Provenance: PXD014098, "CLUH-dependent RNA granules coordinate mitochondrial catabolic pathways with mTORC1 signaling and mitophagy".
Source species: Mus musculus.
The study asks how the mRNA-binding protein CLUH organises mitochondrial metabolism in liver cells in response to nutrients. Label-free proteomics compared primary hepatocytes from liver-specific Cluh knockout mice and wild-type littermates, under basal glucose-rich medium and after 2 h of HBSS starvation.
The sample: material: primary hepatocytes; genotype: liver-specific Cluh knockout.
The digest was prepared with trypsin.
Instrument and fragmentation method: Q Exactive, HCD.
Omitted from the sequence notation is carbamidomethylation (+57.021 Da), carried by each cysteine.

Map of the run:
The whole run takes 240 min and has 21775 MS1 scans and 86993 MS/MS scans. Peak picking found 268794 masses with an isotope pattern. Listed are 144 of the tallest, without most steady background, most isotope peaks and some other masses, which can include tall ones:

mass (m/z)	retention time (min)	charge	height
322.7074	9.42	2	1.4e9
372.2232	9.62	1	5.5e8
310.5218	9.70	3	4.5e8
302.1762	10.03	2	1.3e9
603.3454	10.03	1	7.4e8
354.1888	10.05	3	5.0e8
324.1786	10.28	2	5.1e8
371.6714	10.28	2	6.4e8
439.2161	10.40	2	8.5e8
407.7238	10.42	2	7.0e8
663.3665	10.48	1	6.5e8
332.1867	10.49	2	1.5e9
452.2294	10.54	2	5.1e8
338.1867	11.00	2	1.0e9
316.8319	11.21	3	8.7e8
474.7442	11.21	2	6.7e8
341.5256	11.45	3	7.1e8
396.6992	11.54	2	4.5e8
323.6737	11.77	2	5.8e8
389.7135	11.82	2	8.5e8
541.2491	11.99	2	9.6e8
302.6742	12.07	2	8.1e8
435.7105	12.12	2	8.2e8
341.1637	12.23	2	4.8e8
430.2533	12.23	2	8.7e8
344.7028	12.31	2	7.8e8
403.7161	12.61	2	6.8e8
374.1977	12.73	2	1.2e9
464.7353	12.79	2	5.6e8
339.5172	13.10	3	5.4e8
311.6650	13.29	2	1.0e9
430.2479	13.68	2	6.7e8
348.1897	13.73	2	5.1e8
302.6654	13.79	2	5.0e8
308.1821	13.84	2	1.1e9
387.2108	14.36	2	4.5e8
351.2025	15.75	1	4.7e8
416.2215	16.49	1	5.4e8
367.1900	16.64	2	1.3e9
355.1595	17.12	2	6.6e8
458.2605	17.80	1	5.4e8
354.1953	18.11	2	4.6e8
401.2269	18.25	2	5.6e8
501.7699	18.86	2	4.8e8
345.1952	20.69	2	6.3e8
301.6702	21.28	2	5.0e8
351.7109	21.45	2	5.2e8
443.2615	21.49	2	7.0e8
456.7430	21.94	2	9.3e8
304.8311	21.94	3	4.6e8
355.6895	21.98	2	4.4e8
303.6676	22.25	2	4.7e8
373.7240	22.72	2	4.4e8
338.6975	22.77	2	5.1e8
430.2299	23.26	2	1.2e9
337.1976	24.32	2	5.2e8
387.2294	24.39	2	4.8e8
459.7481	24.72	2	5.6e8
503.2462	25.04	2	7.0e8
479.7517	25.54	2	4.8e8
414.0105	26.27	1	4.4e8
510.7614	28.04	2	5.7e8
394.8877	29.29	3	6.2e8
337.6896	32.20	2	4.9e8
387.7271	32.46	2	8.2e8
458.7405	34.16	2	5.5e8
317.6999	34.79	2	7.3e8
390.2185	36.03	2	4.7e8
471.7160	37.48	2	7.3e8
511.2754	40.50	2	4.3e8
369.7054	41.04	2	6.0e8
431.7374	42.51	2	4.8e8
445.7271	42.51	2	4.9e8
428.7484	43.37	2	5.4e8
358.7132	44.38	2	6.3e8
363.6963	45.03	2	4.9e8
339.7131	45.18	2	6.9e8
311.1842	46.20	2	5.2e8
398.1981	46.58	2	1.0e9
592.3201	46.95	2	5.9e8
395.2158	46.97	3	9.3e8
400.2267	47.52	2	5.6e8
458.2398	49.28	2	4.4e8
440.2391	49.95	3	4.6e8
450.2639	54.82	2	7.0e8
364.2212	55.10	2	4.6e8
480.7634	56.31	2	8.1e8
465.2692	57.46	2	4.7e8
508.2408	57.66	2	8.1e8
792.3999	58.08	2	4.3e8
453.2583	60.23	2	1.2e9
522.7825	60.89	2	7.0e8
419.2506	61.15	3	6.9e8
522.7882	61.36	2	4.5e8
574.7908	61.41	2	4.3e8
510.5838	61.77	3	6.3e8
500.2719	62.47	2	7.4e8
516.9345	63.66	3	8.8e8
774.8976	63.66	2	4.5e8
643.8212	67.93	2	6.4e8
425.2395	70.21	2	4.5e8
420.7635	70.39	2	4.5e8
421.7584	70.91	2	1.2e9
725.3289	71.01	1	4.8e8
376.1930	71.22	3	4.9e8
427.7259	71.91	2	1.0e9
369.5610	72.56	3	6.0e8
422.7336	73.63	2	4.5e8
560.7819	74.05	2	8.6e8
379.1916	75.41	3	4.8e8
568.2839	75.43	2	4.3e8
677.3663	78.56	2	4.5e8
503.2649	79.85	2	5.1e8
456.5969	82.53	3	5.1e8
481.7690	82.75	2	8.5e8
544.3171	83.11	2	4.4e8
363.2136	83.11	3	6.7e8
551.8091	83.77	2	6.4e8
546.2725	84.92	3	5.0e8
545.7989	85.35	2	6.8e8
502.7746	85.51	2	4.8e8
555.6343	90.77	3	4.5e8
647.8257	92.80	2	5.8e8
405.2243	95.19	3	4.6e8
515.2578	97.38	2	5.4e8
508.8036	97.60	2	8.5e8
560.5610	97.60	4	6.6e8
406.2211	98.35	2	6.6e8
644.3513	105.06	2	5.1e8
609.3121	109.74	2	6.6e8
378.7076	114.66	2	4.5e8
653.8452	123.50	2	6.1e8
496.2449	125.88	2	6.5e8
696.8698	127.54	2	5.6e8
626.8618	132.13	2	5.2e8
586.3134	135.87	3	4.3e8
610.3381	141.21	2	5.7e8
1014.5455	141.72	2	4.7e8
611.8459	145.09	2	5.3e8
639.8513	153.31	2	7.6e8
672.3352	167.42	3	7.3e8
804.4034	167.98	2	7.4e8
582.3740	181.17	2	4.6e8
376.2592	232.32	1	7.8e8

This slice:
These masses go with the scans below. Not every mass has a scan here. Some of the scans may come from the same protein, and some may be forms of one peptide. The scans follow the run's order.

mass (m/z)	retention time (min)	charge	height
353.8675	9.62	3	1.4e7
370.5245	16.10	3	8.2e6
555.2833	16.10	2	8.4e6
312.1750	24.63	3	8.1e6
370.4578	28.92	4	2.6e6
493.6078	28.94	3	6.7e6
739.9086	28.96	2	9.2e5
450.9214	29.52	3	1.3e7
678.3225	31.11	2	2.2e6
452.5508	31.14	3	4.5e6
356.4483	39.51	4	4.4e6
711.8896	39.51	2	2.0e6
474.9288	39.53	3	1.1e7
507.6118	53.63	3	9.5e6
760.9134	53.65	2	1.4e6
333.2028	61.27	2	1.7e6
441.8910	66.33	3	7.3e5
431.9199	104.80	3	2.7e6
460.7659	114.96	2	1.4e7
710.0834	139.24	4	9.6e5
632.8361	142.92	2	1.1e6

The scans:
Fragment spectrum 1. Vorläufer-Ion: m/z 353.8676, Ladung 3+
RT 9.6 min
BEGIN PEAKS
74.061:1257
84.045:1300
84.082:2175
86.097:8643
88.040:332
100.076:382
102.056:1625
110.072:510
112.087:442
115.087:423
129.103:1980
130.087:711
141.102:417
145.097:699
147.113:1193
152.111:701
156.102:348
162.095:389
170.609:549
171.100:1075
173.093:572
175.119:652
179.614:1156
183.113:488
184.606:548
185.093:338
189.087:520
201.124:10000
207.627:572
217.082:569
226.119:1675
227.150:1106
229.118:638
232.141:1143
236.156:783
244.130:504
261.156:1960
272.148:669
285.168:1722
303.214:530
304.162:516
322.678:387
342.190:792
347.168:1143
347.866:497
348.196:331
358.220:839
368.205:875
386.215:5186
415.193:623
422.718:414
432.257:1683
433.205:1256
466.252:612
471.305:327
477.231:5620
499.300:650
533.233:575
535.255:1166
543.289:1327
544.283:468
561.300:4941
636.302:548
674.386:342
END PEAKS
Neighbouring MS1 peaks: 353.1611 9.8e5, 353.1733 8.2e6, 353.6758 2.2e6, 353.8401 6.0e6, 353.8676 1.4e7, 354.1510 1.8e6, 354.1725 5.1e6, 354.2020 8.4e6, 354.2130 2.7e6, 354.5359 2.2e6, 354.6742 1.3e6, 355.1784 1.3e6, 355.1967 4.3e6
Peak labels:
* 74.061 = y_1^2+
* 84.045 = Imm-E-18
* 84.082 = Imm-K-17
* 86.097 = Imm-L/I
* 102.056 = Imm-E
* 112.087 = Imm-R-17
* 129.103 = y_1-18
* 130.087 = y_1-17
* 147.113 = y_1
* 152.111 = y_2^2+
* 184.606 = b_3-18^2+
* 207.627 = y_3-18^2+
* 272.148 = y_4-18^2+
* 285.168 = b_2
* 303.214 = y_2
* 347.866 = precursor-18^3+
* 348.196 = precursor-17^3+
* 358.220 = a_3
* 368.205 = b_3-18
* 386.215 = b_3
* 415.193 = int EER
* 432.257 = y_3
* 471.305 = a_4
* 499.300 = b_4
* 543.289 = y_4-18
* 561.300 = y_4
* 674.386 = y_5
Proposed sequence: RQTIEERK [very high]

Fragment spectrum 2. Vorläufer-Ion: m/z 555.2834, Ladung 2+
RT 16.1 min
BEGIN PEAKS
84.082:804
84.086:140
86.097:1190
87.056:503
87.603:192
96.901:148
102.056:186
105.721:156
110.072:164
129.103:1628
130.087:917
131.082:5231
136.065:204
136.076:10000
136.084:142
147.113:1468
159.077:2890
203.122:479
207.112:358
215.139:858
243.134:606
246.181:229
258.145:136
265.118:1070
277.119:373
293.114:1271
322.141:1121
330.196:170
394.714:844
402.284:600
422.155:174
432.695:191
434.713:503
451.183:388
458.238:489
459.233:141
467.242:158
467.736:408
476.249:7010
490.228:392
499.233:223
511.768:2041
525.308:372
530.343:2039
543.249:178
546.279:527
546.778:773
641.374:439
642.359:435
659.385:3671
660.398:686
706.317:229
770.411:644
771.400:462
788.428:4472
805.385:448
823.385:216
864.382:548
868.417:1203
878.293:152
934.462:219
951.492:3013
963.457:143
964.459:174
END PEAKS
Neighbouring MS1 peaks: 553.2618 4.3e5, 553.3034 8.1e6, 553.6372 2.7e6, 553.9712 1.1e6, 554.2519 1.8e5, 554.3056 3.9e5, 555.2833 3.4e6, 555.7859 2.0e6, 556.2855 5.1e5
Peak labels:
* 84.082 = Imm-K-17
* 102.056 = Imm-E
* 129.103 = y_1-18
* 130.087 = y_1-17
* 131.082 = a_2
* 136.076 = Imm-Y
* 147.113 = y_1
* 159.077 = b_2
* 246.181 = y_2
* 265.118 = int YE-28
* 293.114 = int YE
* 322.141 = b_3
* 330.196 = y_5^2+
* 394.714 = y_6^2+
* 402.284 = y_3
* 422.155 = int YEE
* 432.695 = b_7^2+
* 451.183 = b_4
* 467.242 = y_7-18^2+
* 467.736 = y_7-17^2+
* 476.249 = y_7^2+
* 511.768 = y_8^2+
* 530.343 = y_4
* 546.279 = precursor-18^2+
* 641.374 = y_5-18
* 642.359 = y_5-17
* 659.385 = y_5
* 770.411 = y_6-18
* 771.400 = y_6-17
* 788.428 = y_6
* 864.382 = b_7
* 934.462 = y_7-17
* 951.492 = y_7
* 963.457 = b_8
* 964.459 = b_8 isotope
Proposed sequence: SAYEEQRVK [very high]

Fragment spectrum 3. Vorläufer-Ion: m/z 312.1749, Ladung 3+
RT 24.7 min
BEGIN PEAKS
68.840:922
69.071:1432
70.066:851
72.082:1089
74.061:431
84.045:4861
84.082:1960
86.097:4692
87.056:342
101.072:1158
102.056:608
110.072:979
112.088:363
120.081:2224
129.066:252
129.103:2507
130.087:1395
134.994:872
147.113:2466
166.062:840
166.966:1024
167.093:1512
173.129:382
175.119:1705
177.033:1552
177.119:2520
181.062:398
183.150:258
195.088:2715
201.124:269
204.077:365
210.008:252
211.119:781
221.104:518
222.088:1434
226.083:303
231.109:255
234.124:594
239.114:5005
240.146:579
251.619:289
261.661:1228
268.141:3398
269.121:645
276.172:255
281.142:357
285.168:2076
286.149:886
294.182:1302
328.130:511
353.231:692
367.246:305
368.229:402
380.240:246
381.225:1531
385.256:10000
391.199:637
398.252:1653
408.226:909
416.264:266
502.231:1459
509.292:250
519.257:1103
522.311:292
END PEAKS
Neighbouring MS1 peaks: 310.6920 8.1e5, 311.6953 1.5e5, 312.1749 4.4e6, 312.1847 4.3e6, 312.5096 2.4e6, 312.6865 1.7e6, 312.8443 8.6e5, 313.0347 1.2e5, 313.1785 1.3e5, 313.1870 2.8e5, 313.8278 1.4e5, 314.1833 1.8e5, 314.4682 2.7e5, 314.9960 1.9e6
Peak labels:
* 74.061 = y_1^2+
* 84.045 = Imm-E-18
* 84.082 = Imm-K-17
* 86.097 = Imm-L/I
* 87.056 = Imm-N
* 101.072 = Imm-Q
* 102.056 = a_1
* 112.088 = Imm-R-17
* 120.081 = Imm-F
* 129.103 = y_1-18
* 130.087 = y_1-17
* 147.113 = y_1
* 268.141 = b_2-18
* 276.172 = y_2-18
* 286.149 = b_2
* 294.182 = y_2
* 381.225 = b_3-18
* 391.199 = y_3-17
* 398.252 = int RIQ
* 408.226 = y_3
* 519.257 = y_4-17
Proposed sequence: ERIQNFK [moderate]

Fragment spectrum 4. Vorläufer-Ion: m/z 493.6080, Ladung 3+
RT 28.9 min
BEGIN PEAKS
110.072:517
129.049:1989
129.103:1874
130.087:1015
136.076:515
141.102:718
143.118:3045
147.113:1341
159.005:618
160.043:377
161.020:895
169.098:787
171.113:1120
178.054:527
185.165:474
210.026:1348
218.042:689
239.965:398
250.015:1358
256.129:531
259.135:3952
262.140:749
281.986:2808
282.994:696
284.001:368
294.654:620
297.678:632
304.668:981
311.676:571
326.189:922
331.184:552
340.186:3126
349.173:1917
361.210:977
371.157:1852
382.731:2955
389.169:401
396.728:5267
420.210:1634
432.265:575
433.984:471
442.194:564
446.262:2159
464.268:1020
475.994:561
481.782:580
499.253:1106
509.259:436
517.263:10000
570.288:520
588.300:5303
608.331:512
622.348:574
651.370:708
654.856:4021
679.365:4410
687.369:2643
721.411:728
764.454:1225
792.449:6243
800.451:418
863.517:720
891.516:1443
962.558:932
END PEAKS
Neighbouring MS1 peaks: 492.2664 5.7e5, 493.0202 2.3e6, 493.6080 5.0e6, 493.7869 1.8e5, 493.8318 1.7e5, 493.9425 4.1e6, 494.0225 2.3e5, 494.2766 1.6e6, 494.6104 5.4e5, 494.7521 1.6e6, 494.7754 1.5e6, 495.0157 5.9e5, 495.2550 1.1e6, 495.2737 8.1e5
Peak labels:
* 110.072 = Imm-H
* 129.103 = y_1-18
* 130.087 = y_1-17
* 141.102 = int AP-28
* 143.118 = a_2
* 147.113 = y_1
* 169.098 = int AP
* 171.113 = b_2
* 256.129 = int PAS
* 259.135 = y_5^2+
* 262.140 = y_2
* 294.654 = y_6^2+
* 304.668 = b_6^2+
* 331.184 = b_7-18^2+
* 340.186 = b_7^2+
* 349.173 = y_3
* 371.157 = int PASD
* 396.728 = b_8^2+
* 420.210 = y_4
* 446.262 = b_9^2+
* 481.782 = b_10^2+
* 499.253 = y_5-18
* 517.263 = y_5
* 570.288 = y_6-18
* 588.300 = y_6
* 608.331 = b_6
* 651.370 = a_7
* 654.856 = y_13^2+
* 679.365 = b_7
* 687.369 = y_7
* 764.454 = a_8
* 792.449 = b_8
* 800.451 = y_8
* 863.517 = a_9
* 891.516 = b_9
* 962.558 = b_10
Proposed sequence: AVHRGSALVAPASDK [very high]

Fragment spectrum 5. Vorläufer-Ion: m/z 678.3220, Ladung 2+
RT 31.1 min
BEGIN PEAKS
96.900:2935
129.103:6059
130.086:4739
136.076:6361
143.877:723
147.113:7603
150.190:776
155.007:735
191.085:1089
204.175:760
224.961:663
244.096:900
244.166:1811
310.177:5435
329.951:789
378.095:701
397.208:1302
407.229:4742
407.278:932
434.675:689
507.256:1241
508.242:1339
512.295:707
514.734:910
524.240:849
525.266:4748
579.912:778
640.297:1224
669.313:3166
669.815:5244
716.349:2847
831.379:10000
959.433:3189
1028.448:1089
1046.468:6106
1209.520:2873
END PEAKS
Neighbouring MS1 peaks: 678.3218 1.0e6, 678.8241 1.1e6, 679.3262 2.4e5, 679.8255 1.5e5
Peak labels:
* 129.103 = y_1-18
* 130.086 = y_1-17
* 136.076 = Imm-Y
* 147.113 = y_1
* 191.085 = a_2
* 310.177 = y_2
* 397.208 = y_3
* 507.256 = y_4-18
* 508.242 = y_4-17
* 514.734 = b_9-18^2+
* 525.266 = y_4
* 640.297 = y_5
* 669.313 = precursor-18^2+
* 669.815 = precursor-17^2+
* 716.349 = b_6
* 831.379 = b_7
* 959.433 = b_8
* 1028.448 = b_9-18
* 1046.468 = b_9
* 1209.520 = b_10
Proposed sequence: SMRNNIDQSYK [very high]

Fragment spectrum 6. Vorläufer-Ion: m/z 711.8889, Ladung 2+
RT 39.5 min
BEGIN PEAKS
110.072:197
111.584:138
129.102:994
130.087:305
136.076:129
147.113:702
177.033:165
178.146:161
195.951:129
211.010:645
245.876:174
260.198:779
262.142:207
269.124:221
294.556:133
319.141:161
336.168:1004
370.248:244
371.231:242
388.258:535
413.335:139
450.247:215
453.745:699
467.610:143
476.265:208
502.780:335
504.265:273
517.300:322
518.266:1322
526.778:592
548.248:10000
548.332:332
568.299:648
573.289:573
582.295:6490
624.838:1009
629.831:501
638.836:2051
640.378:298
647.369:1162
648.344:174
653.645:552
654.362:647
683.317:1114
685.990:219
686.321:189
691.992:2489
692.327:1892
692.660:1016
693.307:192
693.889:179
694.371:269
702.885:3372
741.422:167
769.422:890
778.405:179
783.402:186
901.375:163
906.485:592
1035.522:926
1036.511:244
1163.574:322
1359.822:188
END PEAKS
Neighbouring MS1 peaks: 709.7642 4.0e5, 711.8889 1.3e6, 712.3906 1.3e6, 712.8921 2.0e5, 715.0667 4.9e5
Peak labels:
* 110.072 = Imm-H
* 129.102 = y_1-18
* 130.087 = y_1-17
* 147.113 = y_1
* 260.198 = y_2
* 269.124 = b_2-17
* 370.248 = y_3-18
* 371.231 = y_3-17
* 388.258 = y_3
* 453.745 = b_7^2+
* 504.265 = y_8-17^2+
* 517.300 = y_4
* 518.266 = b_8^2+
* 573.289 = b_9-18^2+
* 582.295 = b_9^2+
* 629.831 = b_10-18^2+
* 638.836 = b_10^2+
* 640.378 = b_5
* 647.369 = y_10^2+
* 654.362 = y_5
* 702.885 = precursor-18^2+
* 769.422 = b_6
* 783.402 = y_6
* 906.485 = b_7
* 1035.522 = b_8
* 1163.574 = b_9
Proposed sequence: ERILQEHEQIK [very high]

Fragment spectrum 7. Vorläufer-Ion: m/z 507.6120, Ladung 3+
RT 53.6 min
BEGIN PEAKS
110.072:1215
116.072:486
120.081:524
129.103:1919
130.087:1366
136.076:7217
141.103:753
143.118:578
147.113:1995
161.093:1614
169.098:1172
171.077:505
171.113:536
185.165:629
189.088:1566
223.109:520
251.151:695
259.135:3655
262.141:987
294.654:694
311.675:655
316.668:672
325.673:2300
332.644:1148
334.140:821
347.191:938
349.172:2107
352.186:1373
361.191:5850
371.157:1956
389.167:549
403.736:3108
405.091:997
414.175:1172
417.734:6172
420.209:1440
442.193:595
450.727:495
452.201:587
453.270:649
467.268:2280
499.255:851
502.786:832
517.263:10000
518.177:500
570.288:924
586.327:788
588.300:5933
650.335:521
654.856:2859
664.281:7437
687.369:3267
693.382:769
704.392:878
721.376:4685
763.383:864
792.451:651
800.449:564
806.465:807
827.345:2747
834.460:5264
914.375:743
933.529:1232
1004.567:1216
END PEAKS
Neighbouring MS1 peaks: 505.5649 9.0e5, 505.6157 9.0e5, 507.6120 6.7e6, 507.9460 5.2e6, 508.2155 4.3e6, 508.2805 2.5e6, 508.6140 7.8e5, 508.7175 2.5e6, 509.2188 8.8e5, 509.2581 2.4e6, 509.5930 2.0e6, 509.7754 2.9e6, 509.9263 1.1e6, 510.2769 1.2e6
Against scan 4, the neutral mass is about 42.01 Da heavier. The peaks in common include scan 4's y_4, y_5, y_5^2+, y_6, y_6^2+, y_7, y_8 and y_13^2+. Shifted by that mass, divided by the ion's charge: scan 4's b_6 to 650.335, b_6^2+ to 325.673, b_7 to 721.376, b_7^2+ to 361.191, b_8 to 834.460.
Peak labels:
* 110.072 = Imm-H
* 129.103 = y_1-18
* 130.087 = y_1-17
* 141.103 = int AP-28
* 143.118 = int VA-28
* 147.113 = y_1
* 169.098 = int AP
* 171.113 = int VA
* 259.135 = y_5^2+
* 262.141 = y_2
* 294.654 = y_6^2+
* 316.668 = b_6-18^2+
* 325.673 = b_6^2+
* 349.172 = y_3
* 352.186 = b_7-18^2+
* 361.191 = b_7^2+
* 371.157 = int PASD
* 417.734 = b_8^2+
* 420.209 = y_4
* 467.268 = b_9^2+
* 499.255 = y_5-18
* 502.786 = b_10^2+
* 517.263 = y_5
* 570.288 = y_6-18
* 586.327 = y_12^2+
* 588.300 = y_6
* 650.335 = b_6
* 654.856 = y_13^2+
* 687.369 = y_7
* 693.382 = a_7
* 704.392 = y_14^2+
* 721.376 = b_7
* 800.449 = y_8
* 806.465 = a_8
* 834.460 = b_8
* 933.529 = b_9
* 1004.567 = b_10
Proposed sequence: (ac)-AVHRGSALVAPASDK [very high]

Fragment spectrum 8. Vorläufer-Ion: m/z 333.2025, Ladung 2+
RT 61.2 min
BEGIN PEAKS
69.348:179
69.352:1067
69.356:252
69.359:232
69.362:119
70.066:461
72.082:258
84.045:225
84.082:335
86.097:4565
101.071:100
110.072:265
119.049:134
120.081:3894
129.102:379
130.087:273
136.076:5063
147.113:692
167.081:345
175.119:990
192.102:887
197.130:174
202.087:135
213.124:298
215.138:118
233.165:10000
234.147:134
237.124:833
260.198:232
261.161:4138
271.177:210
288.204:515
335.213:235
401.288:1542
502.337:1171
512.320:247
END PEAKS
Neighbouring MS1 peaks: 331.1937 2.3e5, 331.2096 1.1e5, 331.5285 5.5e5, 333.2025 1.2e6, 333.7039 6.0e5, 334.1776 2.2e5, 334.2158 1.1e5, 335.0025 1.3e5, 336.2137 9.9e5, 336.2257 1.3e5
Peak labels: nothing assigned
Proposed sequence: unidentified

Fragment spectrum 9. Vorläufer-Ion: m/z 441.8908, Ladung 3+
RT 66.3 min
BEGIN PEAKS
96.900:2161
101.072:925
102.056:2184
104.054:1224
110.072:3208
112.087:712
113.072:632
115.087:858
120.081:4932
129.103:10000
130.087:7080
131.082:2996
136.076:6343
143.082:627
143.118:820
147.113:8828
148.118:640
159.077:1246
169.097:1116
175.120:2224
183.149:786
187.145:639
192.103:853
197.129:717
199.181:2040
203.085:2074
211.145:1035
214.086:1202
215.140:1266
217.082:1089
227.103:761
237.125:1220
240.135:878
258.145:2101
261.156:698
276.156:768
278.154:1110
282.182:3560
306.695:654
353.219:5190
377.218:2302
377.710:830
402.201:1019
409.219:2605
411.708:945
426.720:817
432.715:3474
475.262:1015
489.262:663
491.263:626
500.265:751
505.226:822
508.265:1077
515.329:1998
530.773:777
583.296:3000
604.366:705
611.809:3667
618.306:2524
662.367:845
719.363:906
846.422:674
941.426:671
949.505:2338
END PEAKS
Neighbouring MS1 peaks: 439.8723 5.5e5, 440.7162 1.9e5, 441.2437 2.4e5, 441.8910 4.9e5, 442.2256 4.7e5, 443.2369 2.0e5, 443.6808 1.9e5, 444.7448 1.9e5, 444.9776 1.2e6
Peak labels:
* 102.056 = Imm-E
* 104.054 = Imm-M
* 112.087 = Imm-R-17
* 129.103 = y_1-18
* 130.087 = y_1-17
* 131.082 = a_2
* 147.113 = y_1
* 148.118 = y_1 isotope
* 159.077 = b_2
* 278.154 = y_2
* 475.262 = y_8^2+
* 530.773 = y_9-18^2+
* 583.296 = y_10^2+
* 611.809 = y_11^2+
* 662.367 = y_5
Proposed sequence: TGSESSIDRLMK [very high]

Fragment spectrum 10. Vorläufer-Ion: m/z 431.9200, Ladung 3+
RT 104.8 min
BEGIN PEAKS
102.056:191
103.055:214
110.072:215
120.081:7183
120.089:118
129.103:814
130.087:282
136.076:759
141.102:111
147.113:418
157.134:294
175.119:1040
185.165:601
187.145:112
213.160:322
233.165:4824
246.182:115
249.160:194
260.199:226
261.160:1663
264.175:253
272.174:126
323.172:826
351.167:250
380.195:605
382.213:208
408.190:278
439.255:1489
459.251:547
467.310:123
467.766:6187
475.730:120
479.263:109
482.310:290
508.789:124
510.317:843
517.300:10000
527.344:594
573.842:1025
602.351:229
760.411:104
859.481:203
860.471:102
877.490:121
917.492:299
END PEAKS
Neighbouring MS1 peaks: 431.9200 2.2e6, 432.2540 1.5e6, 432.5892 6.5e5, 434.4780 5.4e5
Peak labels: nothing assigned
Proposed sequence: unidentified

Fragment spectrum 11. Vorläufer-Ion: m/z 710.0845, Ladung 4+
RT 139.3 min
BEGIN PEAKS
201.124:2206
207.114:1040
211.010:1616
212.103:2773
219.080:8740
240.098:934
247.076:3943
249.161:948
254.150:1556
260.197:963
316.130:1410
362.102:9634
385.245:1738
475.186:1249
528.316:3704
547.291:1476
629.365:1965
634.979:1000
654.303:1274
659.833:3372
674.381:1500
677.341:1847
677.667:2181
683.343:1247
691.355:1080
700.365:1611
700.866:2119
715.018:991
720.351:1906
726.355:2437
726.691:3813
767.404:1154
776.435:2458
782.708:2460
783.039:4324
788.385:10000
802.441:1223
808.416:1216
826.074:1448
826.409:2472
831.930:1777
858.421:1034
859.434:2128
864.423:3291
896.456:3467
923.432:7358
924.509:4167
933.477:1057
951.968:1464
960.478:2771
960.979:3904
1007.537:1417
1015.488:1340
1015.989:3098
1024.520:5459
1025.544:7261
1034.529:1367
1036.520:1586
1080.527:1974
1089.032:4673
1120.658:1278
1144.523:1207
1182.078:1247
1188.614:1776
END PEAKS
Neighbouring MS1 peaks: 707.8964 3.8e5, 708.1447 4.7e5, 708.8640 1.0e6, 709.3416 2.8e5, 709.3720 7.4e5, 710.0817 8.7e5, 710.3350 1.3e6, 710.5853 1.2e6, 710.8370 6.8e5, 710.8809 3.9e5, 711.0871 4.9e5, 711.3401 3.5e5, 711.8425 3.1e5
Peak labels:
* 219.080 = a_2
* 247.076 = b_2
* 316.130 = int WE
* 362.102 = b_3
* 475.186 = b_4
* 674.381 = y_5
* 683.343 = y_16^3+
* 726.355 = y_17^3+
* 726.691 = y_17^3+ isotope
* 767.404 = y_12^2+
* 788.385 = y_18^3+
* 802.441 = y_6
* 826.074 = y_19^3+
* 826.409 = y_19^3+ isotope
* 831.930 = y_13^2+
* 864.423 = y_20^3+
* 896.456 = y_14^2+
* 933.477 = y_7
* 951.968 = y_15-17^2+
* 960.478 = y_15^2+
* 960.979 = y_15^2+ isotope
* 1015.488 = y_16-18^2+
* 1015.989 = y_16-17^2+
* 1024.520 = y_16^2+
* 1034.529 = y_8
* 1080.527 = y_17-17^2+
* 1089.032 = y_17^2+
* 1182.078 = y_18^2+
Proposed sequence: DMDLWEQQEEERITTMQLEREK [very high]

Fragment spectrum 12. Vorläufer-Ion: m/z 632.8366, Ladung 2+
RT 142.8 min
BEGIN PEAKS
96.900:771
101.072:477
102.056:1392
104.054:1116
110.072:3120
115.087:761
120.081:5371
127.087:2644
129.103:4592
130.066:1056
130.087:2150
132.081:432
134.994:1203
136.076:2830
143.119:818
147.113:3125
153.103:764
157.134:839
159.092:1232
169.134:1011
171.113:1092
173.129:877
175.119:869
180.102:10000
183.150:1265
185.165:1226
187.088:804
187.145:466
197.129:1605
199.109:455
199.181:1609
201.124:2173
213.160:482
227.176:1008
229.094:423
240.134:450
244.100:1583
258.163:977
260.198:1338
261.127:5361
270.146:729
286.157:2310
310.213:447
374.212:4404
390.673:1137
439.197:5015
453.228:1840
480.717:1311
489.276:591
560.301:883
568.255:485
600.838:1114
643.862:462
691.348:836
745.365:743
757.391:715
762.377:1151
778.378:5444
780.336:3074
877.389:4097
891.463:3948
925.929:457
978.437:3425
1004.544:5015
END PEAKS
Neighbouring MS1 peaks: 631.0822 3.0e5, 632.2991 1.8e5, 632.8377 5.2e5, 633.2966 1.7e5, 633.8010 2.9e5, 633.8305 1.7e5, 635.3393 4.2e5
Peak labels:
* 104.054 = Imm-M
* 129.103 = y_1-18
* 130.087 = y_1-17
* 147.113 = y_1
* 197.129 = b_2-64
* 260.198 = y_2
* 261.127 = b_2
* 310.213 = b_3-64
* 374.212 = b_3
* 560.301 = y_5
* 600.838 = precursor-64^2+
* 691.348 = y_6
* 778.378 = y_7
* 891.463 = y_8
* 1004.544 = y_9
Proposed sequence: LM(ox)LISMANDLK [very high]

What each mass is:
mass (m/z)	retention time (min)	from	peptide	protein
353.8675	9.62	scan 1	RQTIEERK	Eif3a
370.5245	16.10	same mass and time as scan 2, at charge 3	SAYEEQRVK	Eif3a
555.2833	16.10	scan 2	SAYEEQRVK	Eif3a
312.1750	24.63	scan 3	ERIQNFK (uncertain)	Dhrs7, if the peptide is right
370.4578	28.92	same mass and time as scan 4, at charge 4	AVHRGSALVAPASDK	Ggcx
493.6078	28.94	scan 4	AVHRGSALVAPASDK	Ggcx
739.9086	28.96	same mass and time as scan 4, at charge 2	AVHRGSALVAPASDK	Ggcx
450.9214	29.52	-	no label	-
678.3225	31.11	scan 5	SMRNNIDQSYK	Dhrs7
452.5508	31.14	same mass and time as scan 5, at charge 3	SMRNNIDQSYK	Dhrs7
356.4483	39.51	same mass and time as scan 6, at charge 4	ERILQEHEQIK	Eif3a
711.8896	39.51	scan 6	ERILQEHEQIK	Eif3a
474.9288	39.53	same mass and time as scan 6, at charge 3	ERILQEHEQIK	Eif3a
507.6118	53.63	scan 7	(ac)-AVHRGSALVAPASDK	Ggcx
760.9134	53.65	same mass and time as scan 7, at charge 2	(ac)-AVHRGSALVAPASDK	Ggcx
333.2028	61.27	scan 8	no label	-
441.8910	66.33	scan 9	TGSESSIDRLMK	Copg1
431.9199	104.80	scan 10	no label	-
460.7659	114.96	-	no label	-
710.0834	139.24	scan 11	DMDLWEQQEEERITTMQLEREK	Eif3a
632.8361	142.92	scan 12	LM(ox)LISMANDLK	Dhrs7

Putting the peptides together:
- Scans 1, 2, 6 and 11: 4 peptides of Eukaryotic translation initiation factor 3 subunit A (Eif3a, P23116). These scans cover residues 572-579, 622-632 and 712-742 of its 1344 residues.
- Scans 5 and 12: 2 peptides of Dehydrogenase/reductase SDR family member 7 (Dhrs7, Q9CXR1). These scans cover residues 253-263 and 272-282 of its 338 residues. Scan 3 may belong here too.